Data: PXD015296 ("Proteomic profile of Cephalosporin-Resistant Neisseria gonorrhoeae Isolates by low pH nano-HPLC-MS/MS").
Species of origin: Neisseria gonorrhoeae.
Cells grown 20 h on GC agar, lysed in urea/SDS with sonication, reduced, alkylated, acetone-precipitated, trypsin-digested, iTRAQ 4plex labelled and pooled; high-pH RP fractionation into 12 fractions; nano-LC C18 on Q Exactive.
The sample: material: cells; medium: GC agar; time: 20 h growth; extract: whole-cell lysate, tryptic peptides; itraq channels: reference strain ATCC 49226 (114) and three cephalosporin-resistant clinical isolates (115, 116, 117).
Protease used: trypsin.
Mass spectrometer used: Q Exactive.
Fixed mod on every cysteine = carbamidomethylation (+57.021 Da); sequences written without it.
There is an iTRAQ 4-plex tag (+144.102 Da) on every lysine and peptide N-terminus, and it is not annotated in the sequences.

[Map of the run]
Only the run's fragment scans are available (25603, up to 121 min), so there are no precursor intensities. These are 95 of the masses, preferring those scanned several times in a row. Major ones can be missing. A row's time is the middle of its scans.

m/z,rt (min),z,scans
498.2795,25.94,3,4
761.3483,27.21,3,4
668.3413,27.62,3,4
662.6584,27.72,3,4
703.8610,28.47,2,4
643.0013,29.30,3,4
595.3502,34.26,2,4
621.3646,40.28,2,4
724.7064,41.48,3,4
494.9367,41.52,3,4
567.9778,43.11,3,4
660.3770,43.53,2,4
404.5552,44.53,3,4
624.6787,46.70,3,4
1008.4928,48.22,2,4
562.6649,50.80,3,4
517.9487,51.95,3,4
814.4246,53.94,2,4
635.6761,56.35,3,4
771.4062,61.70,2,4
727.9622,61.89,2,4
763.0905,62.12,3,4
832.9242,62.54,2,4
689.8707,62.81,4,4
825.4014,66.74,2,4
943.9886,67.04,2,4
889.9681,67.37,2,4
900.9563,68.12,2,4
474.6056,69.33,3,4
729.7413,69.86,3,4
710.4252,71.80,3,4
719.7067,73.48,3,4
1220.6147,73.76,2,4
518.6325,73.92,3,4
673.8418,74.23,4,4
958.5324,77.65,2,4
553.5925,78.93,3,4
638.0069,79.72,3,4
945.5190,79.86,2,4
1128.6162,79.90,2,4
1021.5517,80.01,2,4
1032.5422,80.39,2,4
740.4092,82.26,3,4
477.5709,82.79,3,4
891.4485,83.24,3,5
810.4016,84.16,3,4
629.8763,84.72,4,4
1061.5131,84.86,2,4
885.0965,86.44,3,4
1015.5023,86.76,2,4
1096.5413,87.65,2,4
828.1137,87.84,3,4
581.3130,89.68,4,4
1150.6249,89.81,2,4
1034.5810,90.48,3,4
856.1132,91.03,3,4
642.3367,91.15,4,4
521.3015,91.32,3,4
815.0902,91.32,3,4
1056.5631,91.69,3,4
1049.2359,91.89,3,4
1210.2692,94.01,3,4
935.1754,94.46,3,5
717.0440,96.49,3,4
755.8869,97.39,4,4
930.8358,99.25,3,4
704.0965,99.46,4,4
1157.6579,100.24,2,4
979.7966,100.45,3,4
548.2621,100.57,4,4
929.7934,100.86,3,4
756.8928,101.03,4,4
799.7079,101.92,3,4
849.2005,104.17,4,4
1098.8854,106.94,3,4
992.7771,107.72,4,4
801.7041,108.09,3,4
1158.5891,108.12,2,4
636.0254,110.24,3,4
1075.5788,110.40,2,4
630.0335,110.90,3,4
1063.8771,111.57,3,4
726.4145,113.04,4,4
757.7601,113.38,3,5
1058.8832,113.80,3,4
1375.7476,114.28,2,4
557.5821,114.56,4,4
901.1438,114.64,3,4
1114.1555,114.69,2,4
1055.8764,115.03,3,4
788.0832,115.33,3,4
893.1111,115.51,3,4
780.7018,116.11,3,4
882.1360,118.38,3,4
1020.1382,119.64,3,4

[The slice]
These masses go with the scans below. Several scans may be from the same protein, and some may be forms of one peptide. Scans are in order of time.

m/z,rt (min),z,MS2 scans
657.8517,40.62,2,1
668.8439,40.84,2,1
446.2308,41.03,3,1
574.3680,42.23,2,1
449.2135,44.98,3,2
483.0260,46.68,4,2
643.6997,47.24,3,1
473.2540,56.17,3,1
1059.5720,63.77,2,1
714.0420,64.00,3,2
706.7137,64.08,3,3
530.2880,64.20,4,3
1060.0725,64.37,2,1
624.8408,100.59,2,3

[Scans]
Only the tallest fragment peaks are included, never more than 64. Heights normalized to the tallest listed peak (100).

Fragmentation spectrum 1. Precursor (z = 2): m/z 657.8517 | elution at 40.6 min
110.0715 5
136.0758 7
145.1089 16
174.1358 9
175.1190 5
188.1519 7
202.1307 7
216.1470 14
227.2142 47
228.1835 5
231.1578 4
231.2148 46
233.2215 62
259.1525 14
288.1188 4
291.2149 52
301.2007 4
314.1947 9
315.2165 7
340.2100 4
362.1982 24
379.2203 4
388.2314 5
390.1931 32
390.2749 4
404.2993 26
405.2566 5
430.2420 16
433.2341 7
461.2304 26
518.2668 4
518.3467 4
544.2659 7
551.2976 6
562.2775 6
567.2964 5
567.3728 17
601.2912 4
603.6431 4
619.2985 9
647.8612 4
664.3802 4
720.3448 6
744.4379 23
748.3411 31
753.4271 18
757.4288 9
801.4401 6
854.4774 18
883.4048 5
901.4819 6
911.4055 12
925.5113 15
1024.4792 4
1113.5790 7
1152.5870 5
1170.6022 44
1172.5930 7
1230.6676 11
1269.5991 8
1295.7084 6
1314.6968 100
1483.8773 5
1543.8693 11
Matched peaks: y1 291.2149 | y2 404.2993 | y5 753.4271 | y6 854.4774 | y7 925.5113 | y9 1113.5790 | b1 202.1307 | b2 259.1525 | b3 390.1931 | b4 461.2304 | b5 562.2775 | b6 619.2985 | b7 748.3411 | b8 911.4055 | b5-H2O 544.2659 | b6-H2O 601.2912 | a1 174.1358 | a2 231.1578 | a3 362.1982 | a4 433.2341 | a7 720.3448 | a8 883.4048 | precursor 1314.6968 | internal-TGE 288.1188 | imm Y 136.0758 | intact tag 145.1089
Best match: GGMATGEYLK (0.99)
Protein: NADH dehydrogenase I chain E (nuoE, A0A1D3J947)

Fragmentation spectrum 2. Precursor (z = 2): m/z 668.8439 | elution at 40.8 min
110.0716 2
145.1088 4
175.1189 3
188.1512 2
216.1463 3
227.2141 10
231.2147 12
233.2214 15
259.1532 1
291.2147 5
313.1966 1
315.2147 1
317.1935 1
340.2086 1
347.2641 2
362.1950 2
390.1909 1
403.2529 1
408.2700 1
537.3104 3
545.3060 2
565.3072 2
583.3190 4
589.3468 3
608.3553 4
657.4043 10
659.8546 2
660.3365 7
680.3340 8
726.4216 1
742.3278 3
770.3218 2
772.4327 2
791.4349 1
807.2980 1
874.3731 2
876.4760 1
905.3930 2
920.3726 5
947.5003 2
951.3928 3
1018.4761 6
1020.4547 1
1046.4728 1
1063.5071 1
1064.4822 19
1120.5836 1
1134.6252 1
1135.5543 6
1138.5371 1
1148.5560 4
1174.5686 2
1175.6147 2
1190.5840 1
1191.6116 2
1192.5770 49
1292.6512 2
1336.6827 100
Matched peaks: y1 291.2147 | y7 947.5003 | y9 1135.5543 | b2 259.1532 | b3 390.1909 | b7 770.3218 | b9 1046.4728 | a3 362.1950 | a7 742.3278 | a9 1018.4761 | precursor-NH3++ 660.3365 | precursor 1336.6827 | intact tag 145.1088
Best match: GGMATGEYLK with a sodium ion in place of a proton (+21.982 Da); the site is not settled (0.40)
Protein: NADH dehydrogenase I chain E (nuoE, A0A1D3J947), if the peptide is right

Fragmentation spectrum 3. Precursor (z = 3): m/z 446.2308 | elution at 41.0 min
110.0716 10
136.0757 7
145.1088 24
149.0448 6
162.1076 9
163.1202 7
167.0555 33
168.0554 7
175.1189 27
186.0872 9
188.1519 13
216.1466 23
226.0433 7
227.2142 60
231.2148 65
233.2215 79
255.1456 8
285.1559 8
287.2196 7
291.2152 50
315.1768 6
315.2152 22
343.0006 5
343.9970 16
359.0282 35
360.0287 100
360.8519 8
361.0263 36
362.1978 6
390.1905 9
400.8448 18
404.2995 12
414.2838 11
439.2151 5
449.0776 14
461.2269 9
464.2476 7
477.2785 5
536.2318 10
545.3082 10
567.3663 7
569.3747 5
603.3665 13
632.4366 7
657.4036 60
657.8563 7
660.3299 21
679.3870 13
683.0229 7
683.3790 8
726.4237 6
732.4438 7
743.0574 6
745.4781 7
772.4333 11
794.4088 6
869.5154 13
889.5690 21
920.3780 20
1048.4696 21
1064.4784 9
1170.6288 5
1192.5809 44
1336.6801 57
Matched peaks: y1 291.2152 | y2 404.2995 | y3 567.3663 | b3 390.1905 | b4 461.2269 | a3 362.1978 | precursor 1336.6801 | imm Y 136.0757 | intact tag 145.1088
Best match: GGMATGEYLK plus a sodium ion in place of a proton (+21.982 Da), site not determined (0.40)
Protein: NADH dehydrogenase I chain E (nuoE, A0A1D3J947), if the peptide is right

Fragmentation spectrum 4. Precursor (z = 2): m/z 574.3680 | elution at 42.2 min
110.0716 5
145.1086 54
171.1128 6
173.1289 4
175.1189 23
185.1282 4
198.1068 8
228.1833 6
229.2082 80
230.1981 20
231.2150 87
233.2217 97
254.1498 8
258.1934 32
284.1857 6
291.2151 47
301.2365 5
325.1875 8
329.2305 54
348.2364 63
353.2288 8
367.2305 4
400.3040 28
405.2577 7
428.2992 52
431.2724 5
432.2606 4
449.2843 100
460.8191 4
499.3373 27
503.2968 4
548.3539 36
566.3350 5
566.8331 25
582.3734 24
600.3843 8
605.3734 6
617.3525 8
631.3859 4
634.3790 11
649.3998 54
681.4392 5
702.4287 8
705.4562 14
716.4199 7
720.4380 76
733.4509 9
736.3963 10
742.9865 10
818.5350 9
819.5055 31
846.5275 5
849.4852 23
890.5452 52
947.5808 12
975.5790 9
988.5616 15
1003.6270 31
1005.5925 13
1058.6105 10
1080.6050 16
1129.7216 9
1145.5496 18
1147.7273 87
Matched peaks: y1 291.2151 | y2 348.2364 | y3 449.2843 | y4 548.3539 | y5 649.3998 | y6 720.4380 | y7 819.5055 | y8 890.5452 | b1 258.1934 | b2 329.2305 | b3 428.2992 | b4 499.3373 | b5 600.3843 | y3-H2O 431.2724 | y3-NH3 432.2606 | y5-H2O 631.3859 | y6-H2O 702.4287 | b5-H2O 582.3734 | b6-H2O 681.4392 | a1 230.1981 | a2 301.2365 | a3 400.3040 | precursor 1147.7273 | internal-AV 171.1128 | intact tag 145.1086
Best match: LAVATVTGK (0.99)
Protein: Large ribosomal subunit protein bL25 (rplY, Q5F9F4)

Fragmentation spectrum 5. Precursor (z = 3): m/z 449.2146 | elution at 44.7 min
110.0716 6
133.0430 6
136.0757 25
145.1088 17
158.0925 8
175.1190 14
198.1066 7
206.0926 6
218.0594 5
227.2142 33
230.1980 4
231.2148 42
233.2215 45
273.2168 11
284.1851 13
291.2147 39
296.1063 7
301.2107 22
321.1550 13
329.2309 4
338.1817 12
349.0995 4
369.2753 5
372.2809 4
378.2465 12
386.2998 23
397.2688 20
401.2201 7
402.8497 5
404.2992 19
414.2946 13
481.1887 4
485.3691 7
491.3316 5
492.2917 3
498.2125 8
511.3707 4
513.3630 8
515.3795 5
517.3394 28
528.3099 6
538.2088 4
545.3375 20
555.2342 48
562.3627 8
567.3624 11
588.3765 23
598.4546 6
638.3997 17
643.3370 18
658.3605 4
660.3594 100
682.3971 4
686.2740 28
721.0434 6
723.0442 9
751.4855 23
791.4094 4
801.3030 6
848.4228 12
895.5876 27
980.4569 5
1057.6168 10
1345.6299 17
Matched peaks: y1 175.1190 | y2 338.1817 | y3 498.2125 | y4 555.2342 | y5 686.2740 | y6 801.3030 | b1 301.2107 | b2 414.2946 | b3 545.3375 | b4 660.3594 | b5 791.4094 | b6 848.4228 | y1-NH3 158.0925 | y2-NH3 321.1550 | y3-NH3 481.1887 | y4-NH3 538.2088 | b2-NH3 397.2688 | b3-NH3 528.3099 | b4-NH3 643.3370 | a1 273.2168 | a2 386.2998 | a3 517.3394 | precursor 1345.6299 | internal-GC 218.0594 | internal-MGC 349.0995 | imm C(cam) 133.0430 | imm Y 136.0757 | intact tag 145.1088
Best match: RLMDMGCYR (0.99)
Protein: Small ribosomal subunit protein uS13 (rpsM, Q5F5U9)

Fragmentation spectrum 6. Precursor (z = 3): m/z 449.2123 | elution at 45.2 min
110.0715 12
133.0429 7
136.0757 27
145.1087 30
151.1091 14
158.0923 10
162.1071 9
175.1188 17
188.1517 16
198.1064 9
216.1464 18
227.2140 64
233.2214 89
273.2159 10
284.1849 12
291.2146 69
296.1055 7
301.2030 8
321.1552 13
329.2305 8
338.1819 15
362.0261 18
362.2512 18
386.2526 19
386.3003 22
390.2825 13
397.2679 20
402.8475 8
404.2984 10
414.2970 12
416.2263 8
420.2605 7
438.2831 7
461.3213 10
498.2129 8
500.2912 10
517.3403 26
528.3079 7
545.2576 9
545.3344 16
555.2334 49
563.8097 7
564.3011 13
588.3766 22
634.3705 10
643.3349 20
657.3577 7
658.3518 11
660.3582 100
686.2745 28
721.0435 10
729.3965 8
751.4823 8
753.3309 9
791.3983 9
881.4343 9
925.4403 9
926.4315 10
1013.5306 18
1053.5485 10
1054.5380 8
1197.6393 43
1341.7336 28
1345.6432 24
The same precursor as scan 5. The peaks in common include scan 5's b3, b4, b5, y1, y2, y3, y4 and y5.
Matched peaks: y1 175.1188 | y2 338.1819 | y3 498.2129 | y4 555.2334 | y5 686.2745 | b1++ 151.1091 | b2 414.2970 | b3 545.3344 | b4 660.3582 | b5 791.3983 | y1-NH3 158.0923 | y2-NH3 321.1552 | b2-NH3 397.2679 | b3-NH3 528.3079 | b4-NH3 643.3349 | a1 273.2159 | a2 386.3003 | a3 517.3403 | imm C(cam) 133.0429 | imm Y 136.0757 | intact tag 145.1087
Best match: RLMDMGCYR (0.90)
Protein: Small ribosomal subunit protein uS13 (rpsM, Q5F5U9)

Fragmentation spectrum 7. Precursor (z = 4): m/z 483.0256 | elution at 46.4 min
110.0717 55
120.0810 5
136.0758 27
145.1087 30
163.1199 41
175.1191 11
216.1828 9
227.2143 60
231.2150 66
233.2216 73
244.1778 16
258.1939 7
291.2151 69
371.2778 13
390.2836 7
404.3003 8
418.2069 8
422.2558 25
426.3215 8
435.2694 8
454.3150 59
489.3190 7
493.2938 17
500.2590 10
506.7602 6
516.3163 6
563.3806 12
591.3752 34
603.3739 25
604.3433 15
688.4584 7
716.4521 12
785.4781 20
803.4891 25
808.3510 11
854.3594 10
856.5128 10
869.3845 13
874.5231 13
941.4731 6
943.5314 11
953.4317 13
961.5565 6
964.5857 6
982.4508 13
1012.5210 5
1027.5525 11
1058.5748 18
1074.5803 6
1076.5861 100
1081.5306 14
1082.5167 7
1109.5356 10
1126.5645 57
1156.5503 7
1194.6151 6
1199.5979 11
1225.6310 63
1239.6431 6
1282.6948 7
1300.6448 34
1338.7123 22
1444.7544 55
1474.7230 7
Matched peaks: y1 291.2151 | y2 390.2836 | y7 941.4731 | y8 1012.5210 | y8++ 506.7602 | y9 1126.5645 | y10 1225.6310 | y11 1338.7123 | b1 244.1778 | b3 454.3150 | b4 591.3752 | y9-NH3 1109.5356 | a1 216.1828 | a3 426.3215 | a4 563.3806 | imm H 110.0717 | intact tag 145.1087
Best match: VPLHIVNAENSQAVK, carrying a sodium ion in place of a proton (+21.982 Da) at an undetermined site (0.90)
Protein: Large ribosomal subunit protein bL25 (rplY, Q5F9F4)

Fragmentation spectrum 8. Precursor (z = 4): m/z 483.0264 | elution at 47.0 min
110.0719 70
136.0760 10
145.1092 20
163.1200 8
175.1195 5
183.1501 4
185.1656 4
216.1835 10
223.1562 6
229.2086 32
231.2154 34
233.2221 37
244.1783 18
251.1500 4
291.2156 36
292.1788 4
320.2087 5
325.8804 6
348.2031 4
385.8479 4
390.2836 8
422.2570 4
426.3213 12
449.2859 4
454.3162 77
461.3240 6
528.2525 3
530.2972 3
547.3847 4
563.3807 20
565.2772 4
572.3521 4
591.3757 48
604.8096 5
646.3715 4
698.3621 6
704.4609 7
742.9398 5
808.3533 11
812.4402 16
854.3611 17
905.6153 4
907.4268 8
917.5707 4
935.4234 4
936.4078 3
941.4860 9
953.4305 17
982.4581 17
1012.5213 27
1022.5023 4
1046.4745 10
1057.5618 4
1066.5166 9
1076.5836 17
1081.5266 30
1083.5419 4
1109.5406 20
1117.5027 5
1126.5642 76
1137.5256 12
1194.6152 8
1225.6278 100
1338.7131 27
The same precursor as scan 7. Shared peaks include scan 7's b4, y1, y2, y7, y8, y9, y10 and y11.
Matched peaks: y1 291.2156 | y2 390.2836 | y3 461.3240 | y7 941.4860 | y8 1012.5213 | y9 1126.5642 | y10 1225.6278 | y11 1338.7131 | y13+++ 530.2972 | b1 244.1783 | b3 454.3162 | b4 591.3757 | b5 704.4609 | b7 917.5707 | y4-NH3 572.3521 | y9-NH3 1109.5406 | y10-NH3++ 604.8096 | a1 216.1835 | a3 426.3213 | a4 563.3807 | internal-LH-CO 223.1562 | internal-LH 251.1500 | internal-PLH 348.2031 | imm H 110.0719 | intact tag 145.1092
Best match: VPLHIVNAENSQAVK + a sodium ion in place of a proton (+21.982 Da) (site open) (0.90)
Protein: Large ribosomal subunit protein bL25 (rplY, Q5F9F4)

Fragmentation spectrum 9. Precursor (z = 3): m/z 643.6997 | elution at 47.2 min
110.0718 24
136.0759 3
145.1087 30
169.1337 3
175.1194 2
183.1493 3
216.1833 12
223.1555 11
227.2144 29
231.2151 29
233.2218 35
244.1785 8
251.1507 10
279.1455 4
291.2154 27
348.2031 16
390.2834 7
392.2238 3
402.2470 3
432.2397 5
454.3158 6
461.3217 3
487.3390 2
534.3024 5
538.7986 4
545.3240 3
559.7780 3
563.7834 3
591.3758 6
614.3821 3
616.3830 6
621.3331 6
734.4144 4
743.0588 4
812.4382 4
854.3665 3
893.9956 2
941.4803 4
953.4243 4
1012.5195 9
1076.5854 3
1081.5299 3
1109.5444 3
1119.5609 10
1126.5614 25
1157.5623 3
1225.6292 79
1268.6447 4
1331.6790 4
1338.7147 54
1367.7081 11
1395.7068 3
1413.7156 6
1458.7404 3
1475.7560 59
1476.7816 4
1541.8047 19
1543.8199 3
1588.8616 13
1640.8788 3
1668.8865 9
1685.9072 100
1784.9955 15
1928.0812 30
The same neutral mass as scan 8, at another charge and at about the same time. The peaks in common include that scan's y1, y2, y3, y7, y8, y9, y10 and y11.
Matched peaks: y1 291.2154 | y2 390.2834 | y3 461.3217 | y7 941.4803 | y8 1012.5195 | y9 1126.5614 | y9++ 563.7834 | y10 1225.6292 | y11 1338.7147 | y13 1588.8616 | y14 1685.9072 | b1 244.1785 | b3 454.3158 | b4 591.3758 | y9-NH3 1109.5444 | y12-NH3 1458.7404 | y14-NH3 1668.8865 | a1 216.1833 | internal-LH-CO 223.1555 | internal-LH 251.1507 | internal-PLH 348.2031 | imm H 110.0718 | intact tag 145.1087
Best match: VPLHIVNAENSQAVK + a sodium ion in place of a proton (+21.982 Da) (site open) (0.90)
Protein: Large ribosomal subunit protein bL25 (rplY, Q5F9F4)

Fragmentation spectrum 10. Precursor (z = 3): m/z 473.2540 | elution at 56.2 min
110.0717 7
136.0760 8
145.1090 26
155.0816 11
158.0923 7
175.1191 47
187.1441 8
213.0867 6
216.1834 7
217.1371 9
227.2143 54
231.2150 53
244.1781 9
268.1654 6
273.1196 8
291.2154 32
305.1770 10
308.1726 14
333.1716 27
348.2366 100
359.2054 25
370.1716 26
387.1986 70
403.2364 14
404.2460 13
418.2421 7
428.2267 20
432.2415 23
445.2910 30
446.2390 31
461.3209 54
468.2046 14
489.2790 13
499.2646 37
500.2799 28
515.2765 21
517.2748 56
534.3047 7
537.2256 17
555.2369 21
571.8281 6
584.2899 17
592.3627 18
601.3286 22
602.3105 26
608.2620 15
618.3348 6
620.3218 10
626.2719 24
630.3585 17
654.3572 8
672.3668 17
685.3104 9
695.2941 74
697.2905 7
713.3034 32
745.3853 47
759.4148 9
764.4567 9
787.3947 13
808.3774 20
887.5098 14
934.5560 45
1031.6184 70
Matched peaks: y1 291.2154 | y2 348.2366 | y3 461.3209 | y4 592.3627 | b1 308.1726 | b2 468.2046 | b3 555.2369 | b4 626.2719 | b5 713.3034 | b3-H2O 537.2256 | b4-H2O 608.2620 | b5-H2O 695.2941 | b6-H2O 808.3774 | a5 685.3104 | imm Y 136.0760 | intact tag 145.1090
Best match: YCSASIMLGK (0.99)
Protein: OsmC-like protein (yhfA, A0A1D3FEB3)
Likely also present: VDSALDATLPDR/3 at m/z 472.92, with y1 175.1191 | b2 359.2054 | y3 387.1986 | b3 446.2390 | y4 500.2799 | b4 517.2748 | y5 601.3286 | b5 630.3585 | y6 672.3668 | b6 745.3853 | y7 787.3947

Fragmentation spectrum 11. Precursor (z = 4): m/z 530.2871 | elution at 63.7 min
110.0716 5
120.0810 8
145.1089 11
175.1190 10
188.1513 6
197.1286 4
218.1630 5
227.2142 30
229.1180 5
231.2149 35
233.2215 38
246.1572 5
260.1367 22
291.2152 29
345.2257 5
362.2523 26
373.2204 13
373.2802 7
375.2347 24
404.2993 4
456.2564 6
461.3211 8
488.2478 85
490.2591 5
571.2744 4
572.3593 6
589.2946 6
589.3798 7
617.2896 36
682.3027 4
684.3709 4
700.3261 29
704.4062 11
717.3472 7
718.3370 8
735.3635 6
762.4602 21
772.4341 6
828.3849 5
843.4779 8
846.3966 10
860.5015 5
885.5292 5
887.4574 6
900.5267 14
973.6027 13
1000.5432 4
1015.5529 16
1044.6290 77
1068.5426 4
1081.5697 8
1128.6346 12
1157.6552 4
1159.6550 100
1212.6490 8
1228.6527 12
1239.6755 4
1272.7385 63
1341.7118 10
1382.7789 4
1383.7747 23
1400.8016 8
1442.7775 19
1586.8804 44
Matched peaks: y1 291.2152 | y2 362.2523 | y3 461.3211 | y4 589.3798 | y5 704.4062 | y6 860.5015 | y8 1044.6290 | y9 1159.6550 | y10 1272.7385 | y11 1400.8016 | b1 260.1367 | b2 373.2204 | b3 488.2478 | b4 617.2896 | b5 718.3370 | b6 846.3966 | y6-NH3 843.4779 | y11-H2O 1382.7789 | y11-NH3 1383.7747 | b5-H2O 700.3261 | b6-H2O 828.3849 | a2 345.2257 | a4 589.2946 | internal-LD 229.1180 | internal-DALR 456.2564 | intact tag 145.1089
Best match: DLDETQLDALRDQVAK (0.99)
Protein: Small ribosomal subunit protein uS13 (rpsM, Q5F5U9)

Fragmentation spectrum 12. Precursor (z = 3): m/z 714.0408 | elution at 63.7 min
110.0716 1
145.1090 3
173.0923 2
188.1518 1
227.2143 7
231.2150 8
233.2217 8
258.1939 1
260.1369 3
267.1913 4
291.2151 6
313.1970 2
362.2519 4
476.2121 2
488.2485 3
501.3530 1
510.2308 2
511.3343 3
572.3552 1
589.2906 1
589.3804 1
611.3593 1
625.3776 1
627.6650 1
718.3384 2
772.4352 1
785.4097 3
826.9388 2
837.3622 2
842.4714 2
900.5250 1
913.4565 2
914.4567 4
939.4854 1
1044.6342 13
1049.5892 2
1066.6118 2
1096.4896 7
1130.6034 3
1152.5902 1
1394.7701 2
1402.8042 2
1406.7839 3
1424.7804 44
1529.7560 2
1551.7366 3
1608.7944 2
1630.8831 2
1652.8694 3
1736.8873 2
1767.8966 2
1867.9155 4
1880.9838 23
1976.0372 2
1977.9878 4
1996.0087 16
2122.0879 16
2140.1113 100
Relative to scan 11, this peptide measures about 21.98 Da heavier. Recurring here: that scan's b1, b3, b5, y1, y2, y4 and y8.
Matched peaks: y1 291.2151 | y2 362.2519 | y4 589.3804 | y8 1044.6342 | y13 1652.8694 | y13++ 826.9388 | y14 1767.8966 | y15 1880.9838 | y15+++ 627.6650 | b1 260.1369 | b3 488.2485 | b5 718.3384 | b8 1096.4896 | b12 1551.7366 | y4-NH3 572.3552 | precursor 2140.1113 | intact tag 145.1090
Best match: DLDETQLDALRDQVAK with a sodium ion in place of a proton (+21.982 Da) (unlocalised) (0.90)
Protein: Small ribosomal subunit protein uS13 (rpsM, Q5F5U9)

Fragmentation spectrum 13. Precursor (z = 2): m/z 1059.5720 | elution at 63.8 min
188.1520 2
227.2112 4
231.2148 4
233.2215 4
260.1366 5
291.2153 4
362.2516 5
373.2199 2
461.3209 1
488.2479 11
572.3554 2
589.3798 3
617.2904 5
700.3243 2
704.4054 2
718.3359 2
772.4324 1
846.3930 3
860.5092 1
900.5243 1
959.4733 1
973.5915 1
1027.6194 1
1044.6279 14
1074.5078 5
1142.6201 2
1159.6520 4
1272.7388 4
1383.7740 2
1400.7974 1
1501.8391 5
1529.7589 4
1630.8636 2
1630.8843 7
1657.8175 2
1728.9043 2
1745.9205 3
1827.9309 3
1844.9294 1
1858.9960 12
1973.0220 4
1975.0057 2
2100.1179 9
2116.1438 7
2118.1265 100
Same neutral mass as scan 11, at another charge and at about the same time. The peaks in common include scan 11's y3, y4, y5, y6, y8, y9, y10 and y11.
Matched peaks: y1 291.2153 | y2 362.2516 | y3 461.3209 | y4 589.3798 | y5 704.4054 | y6 860.5092 | y7 973.5915 | y8 1044.6279 | y9 1159.6520 | y10 1272.7388 | y11 1400.7974 | y12 1501.8391 | y13 1630.8843 | y14 1745.9205 | y15 1858.9960 | b1 260.1366 | b2 373.2199 | b3 488.2479 | b4 617.2904 | b5 718.3359 | b6 846.3930 | b7 959.4733 | b8 1074.5078 | b12 1529.7589 | b13 1657.8175 | b15 1827.9309 | y4-NH3 572.3554 | y9-NH3 1142.6201 | y11-NH3 1383.7740 | b5-H2O 700.3243 | precursor 2118.1265
Best match: DLDETQLDALRDQVAK (0.99)
Protein: Small ribosomal subunit protein uS13 (rpsM, Q5F5U9)

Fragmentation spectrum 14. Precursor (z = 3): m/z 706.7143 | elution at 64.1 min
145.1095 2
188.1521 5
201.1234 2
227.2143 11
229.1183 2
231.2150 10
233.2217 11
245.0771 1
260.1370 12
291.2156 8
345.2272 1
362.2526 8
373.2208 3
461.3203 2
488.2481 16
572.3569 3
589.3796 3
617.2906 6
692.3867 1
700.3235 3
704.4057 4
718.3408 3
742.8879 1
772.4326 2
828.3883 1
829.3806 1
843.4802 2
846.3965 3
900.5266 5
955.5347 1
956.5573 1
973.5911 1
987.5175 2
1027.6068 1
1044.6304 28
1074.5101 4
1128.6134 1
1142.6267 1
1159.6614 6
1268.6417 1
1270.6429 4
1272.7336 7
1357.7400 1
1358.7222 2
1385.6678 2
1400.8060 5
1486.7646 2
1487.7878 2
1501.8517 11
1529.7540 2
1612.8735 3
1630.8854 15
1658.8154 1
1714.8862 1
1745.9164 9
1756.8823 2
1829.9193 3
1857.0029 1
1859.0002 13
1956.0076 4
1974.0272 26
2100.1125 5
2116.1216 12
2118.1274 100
The same neutral mass as scan 11, at another charge and at about the same time. The peaks in common include that scan's y2, y3, y4, y5, y8, y9, y10 and y11.
Matched peaks: y1 291.2156 | y2 362.2526 | y3 461.3203 | y4 589.3796 | y5 704.4057 | y7 973.5911 | y8 1044.6304 | y9 1159.6614 | y10 1272.7336 | y11 1400.8060 | y12 1501.8517 | y13 1630.8854 | y14 1745.9164 | y15 1859.0002 | b1 260.1370 | b2 373.2208 | b3 488.2481 | b4 617.2906 | b5 718.3408 | b6 846.3965 | b8 1074.5101 | b12 1529.7540 | b14 1756.8823 | y4-NH3 572.3569 | y6-NH3 843.4802 | y7-NH3 956.5573 | y8-NH3 1027.6068 | y9-NH3 1142.6267 | y11-NH3++ 692.3867 | y13-H2O 1612.8735 | b5-H2O 700.3235 | b6-H2O 828.3883 | a2 345.2272 | precursor 2118.1274 | internal-LD-CO 201.1234 | internal-LD 229.1183 | internal-DE 245.0771 | intact tag 145.1095
Best match: DLDETQLDALRDQVAK (0.99)
Protein: Small ribosomal subunit protein uS13 (rpsM, Q5F5U9)

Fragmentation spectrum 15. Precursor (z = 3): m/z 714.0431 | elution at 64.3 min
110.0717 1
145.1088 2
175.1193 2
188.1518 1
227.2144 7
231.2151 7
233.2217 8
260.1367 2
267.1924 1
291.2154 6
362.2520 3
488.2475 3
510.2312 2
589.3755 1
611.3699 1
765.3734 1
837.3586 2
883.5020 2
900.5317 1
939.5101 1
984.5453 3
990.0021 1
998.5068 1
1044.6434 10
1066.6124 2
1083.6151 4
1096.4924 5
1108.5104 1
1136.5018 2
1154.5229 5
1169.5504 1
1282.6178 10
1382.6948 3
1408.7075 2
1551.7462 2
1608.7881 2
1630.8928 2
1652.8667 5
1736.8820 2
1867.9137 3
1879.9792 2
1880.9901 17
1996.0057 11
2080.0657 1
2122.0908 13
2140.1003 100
Matched peaks: y1 291.2154 | y2 362.2520 | y4 589.3755 | y8 1044.6434 | y13 1652.8667 | y15 1880.9901 | b1 260.1367 | b3 488.2475 | b8 1096.4924 | b12 1551.7462 | precursor 2140.1003 | intact tag 145.1088
Best match: DLDETQLDALRDQVAK with a sodium ion in place of a proton (+21.982 Da); the site is not settled (0.40)
Protein: Small ribosomal subunit protein uS13 (rpsM, Q5F5U9), if the peptide is right

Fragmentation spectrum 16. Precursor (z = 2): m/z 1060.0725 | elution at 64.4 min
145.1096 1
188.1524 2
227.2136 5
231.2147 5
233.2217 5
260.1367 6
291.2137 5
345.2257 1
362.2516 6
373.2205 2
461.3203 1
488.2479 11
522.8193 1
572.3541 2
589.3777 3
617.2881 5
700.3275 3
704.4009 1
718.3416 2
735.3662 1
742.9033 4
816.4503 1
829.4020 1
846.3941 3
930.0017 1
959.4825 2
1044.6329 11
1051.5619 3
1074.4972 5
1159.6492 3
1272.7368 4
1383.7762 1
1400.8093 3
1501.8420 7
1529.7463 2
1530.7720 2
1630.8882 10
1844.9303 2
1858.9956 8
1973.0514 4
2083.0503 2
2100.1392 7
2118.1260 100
Matched peaks: y1 291.2137 | y2 362.2516 | y3 461.3203 | y4 589.3777 | y5 704.4009 | y8 1044.6329 | y8++ 522.8193 | y9 1159.6492 | y10 1272.7368 | y11 1400.8093 | y12 1501.8420 | y13 1630.8882 | y15 1858.9956 | y15++ 930.0017 | b1 260.1367 | b2 373.2205 | b3 488.2479 | b4 617.2881 | b5 718.3416 | b6 846.3941 | b7 959.4825 | b8 1074.4972 | b12 1529.7463 | b13++ 829.4020 | y4-NH3 572.3541 | y11-NH3 1383.7762 | y12-NH3++ 742.9033 | b5-H2O 700.3275 | a2 345.2257 | precursor 2118.1260 | intact tag 145.1096
Best match: DLDETQLDALRDQVAK via the M+1 peak (0.99)
Protein: Small ribosomal subunit protein uS13 (rpsM, Q5F5U9)

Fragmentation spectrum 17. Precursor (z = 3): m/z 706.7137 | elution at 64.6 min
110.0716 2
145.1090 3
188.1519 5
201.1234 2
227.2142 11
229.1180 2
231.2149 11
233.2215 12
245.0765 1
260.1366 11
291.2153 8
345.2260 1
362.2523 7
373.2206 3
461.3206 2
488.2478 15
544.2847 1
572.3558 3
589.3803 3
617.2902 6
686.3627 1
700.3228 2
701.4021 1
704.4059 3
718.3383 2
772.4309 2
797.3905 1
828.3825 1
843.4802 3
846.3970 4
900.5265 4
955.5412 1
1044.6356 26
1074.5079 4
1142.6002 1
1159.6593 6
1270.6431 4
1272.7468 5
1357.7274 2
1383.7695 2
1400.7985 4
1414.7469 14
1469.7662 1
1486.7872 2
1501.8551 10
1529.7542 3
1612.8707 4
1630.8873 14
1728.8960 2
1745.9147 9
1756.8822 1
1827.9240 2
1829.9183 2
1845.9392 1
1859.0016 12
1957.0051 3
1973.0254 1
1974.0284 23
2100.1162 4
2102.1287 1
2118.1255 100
The same neutral mass as scan 11, in a different charge state. Recurring here: scan 11's y2, y3, y4, y5, y8, y9, y10 and y11.
Matched peaks: y1 291.2153 | y2 362.2523 | y3 461.3206 | y4 589.3803 | y5 704.4059 | y8 1044.6356 | y9 1159.6593 | y10 1272.7468 | y11 1400.7985 | y12 1501.8551 | y13 1630.8873 | y14 1745.9147 | y15 1859.0016 | b1 260.1366 | b2 373.2206 | b3 488.2478 | b4 617.2902 | b5 718.3383 | b6 846.3970 | b8 1074.5079 | b12 1529.7542 | b14 1756.8822 | b15 1827.9240 | y4-NH3 572.3558 | y6-NH3 843.4802 | y11-NH3 1383.7695 | y13-H2O 1612.8707 | y14-NH3 1728.8960 | b5-H2O 700.3228 | b6-H2O 828.3825 | a2 345.2260 | precursor 2118.1255 | internal-LD-CO 201.1234 | internal-LD 229.1180 | internal-DE 245.0765 | intact tag 145.1090
Best match: DLDETQLDALRDQVAK (0.99)
Protein: Small ribosomal subunit protein uS13 (rpsM, Q5F5U9)

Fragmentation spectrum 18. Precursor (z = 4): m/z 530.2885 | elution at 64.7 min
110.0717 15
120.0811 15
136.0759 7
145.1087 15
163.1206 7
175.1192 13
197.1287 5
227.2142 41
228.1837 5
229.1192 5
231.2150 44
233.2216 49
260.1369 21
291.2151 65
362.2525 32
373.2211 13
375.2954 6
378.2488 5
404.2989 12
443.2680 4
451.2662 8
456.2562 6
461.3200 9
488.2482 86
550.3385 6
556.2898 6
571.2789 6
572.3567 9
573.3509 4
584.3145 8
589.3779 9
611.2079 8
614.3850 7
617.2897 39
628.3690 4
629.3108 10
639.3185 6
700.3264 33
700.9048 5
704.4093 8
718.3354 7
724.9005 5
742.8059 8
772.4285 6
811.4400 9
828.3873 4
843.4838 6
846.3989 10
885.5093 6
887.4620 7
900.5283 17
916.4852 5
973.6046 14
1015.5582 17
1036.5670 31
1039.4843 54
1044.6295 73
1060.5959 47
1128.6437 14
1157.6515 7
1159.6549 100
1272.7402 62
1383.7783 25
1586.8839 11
The same neutral mass as scan 14, in a different charge state. The peaks in common include that scan's y1, y2, y3, y4, y5, y8, y9 and y10.
Matched peaks: y1 291.2151 | y2 362.2525 | y3 461.3200 | y4 589.3779 | y5 704.4093 | y8 1044.6295 | y9 1159.6549 | y10 1272.7402 | y11++ 700.9048 | b1 260.1369 | b2 373.2211 | b3 488.2482 | b4 617.2897 | b5 718.3354 | b6 846.3989 | y4-NH3 572.3567 | y6-NH3 843.4838 | y11-NH3 1383.7783 | b5-H2O 700.3264 | b6-H2O 828.3873 | internal-LD 229.1192 | internal-DALR 456.2562 | intact tag 145.1087
Best match: DLDETQLDALRDQVAK (0.99)
Protein: Small ribosomal subunit protein uS13 (rpsM, Q5F5U9)

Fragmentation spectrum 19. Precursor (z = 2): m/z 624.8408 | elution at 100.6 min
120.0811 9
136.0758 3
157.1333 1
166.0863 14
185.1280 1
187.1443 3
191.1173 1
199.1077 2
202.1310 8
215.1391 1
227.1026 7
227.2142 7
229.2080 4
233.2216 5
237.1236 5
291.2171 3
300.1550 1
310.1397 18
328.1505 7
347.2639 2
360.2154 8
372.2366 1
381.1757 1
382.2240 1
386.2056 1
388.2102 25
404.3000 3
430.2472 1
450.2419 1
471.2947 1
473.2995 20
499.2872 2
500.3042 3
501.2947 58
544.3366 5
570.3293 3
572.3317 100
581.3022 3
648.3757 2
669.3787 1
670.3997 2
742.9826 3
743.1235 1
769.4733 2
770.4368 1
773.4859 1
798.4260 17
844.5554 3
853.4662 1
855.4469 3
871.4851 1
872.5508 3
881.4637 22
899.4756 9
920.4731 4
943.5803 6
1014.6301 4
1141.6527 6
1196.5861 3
Matched peaks: y1 166.0863 | y2 237.1236 | b1 202.1310 | b2 388.2102 | b3 501.2947 | b4 572.3317 | b5 669.3787 | b6 798.4260 | b7 899.4756 | b7-H2O 881.4637 | a2 360.2154 | a3 473.2995 | a4 544.3366 | a6 770.4368 | a7 871.4851 | internal-LA-CO 157.1333 | internal-LA 185.1280 | internal-TI-CO 187.1443 | internal-PE-CO 199.1077 | internal-TI 215.1391 | internal-PE 227.1026 | internal-PET-H2O 310.1397 | internal-PET 328.1505 | imm F 120.0811
Best match: GWLAPETIAF (0.99)
Protein: NADH dehydrogenase I chain E (nuoE, A0A1D3J947)

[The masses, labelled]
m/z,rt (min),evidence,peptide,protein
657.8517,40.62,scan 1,GGMATGEYLK,nuoE
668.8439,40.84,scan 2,GGMATGEYLK with a sodium ion in place of a proton (+21.982 Da); the site is not settled (only a guess),"nuoE, if the peptide is right"
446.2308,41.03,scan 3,"GGMATGEYLK and a sodium ion in place of a proton (+21.982 Da), position not fixed by the fragments (only a guess)","nuoE, if the peptide is right"
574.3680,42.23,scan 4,LAVATVTGK,rplY
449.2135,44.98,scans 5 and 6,RLMDMGCYR,rpsM
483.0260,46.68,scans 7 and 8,VPLHIVNAENSQAVK with a sodium ion in place of a proton (+21.982 Da) (unlocalised),rplY
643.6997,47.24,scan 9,VPLHIVNAENSQAVK with a sodium ion in place of a proton (+21.982 Da) (unlocalised),rplY
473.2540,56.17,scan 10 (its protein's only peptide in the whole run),YCSASIMLGK,yhfA (rests on one peptide)
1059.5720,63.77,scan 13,DLDETQLDALRDQVAK,rpsM
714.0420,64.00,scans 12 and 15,DLDETQLDALRDQVAK with a sodium ion in place of a proton (+21.982 Da); the site is not settled,rpsM
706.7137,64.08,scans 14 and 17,DLDETQLDALRDQVAK,rpsM
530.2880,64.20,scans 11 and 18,DLDETQLDALRDQVAK,rpsM
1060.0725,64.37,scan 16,DLDETQLDALRDQVAK via the M+1 peak,rpsM
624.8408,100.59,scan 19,GWLAPETIAF,nuoE

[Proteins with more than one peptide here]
- Scans 1 and 19: 2 peptides of NADH dehydrogenase I chain E (nuoE, A0A1D3J947). These scans cover residues 38-47 and 91-100 of its 157 residues. Scans 2 and 3 may belong here too.
- Scans 4, 7, 8 and 9: 2 peptides of Large ribosomal subunit protein bL25 (rplY, Q5F9F4). These scans cover residues 105-119 and 180-188 of its 190 residues.
- Scans 5, 6, 11, 12, 13, 14, 16, 17 and 18: 2 peptides of Small ribosomal subunit protein uS13 (rpsM, Q5F5U9). These scans cover residues 47-62 and 79-87 of its 120 residues. Scan 15 may belong here too.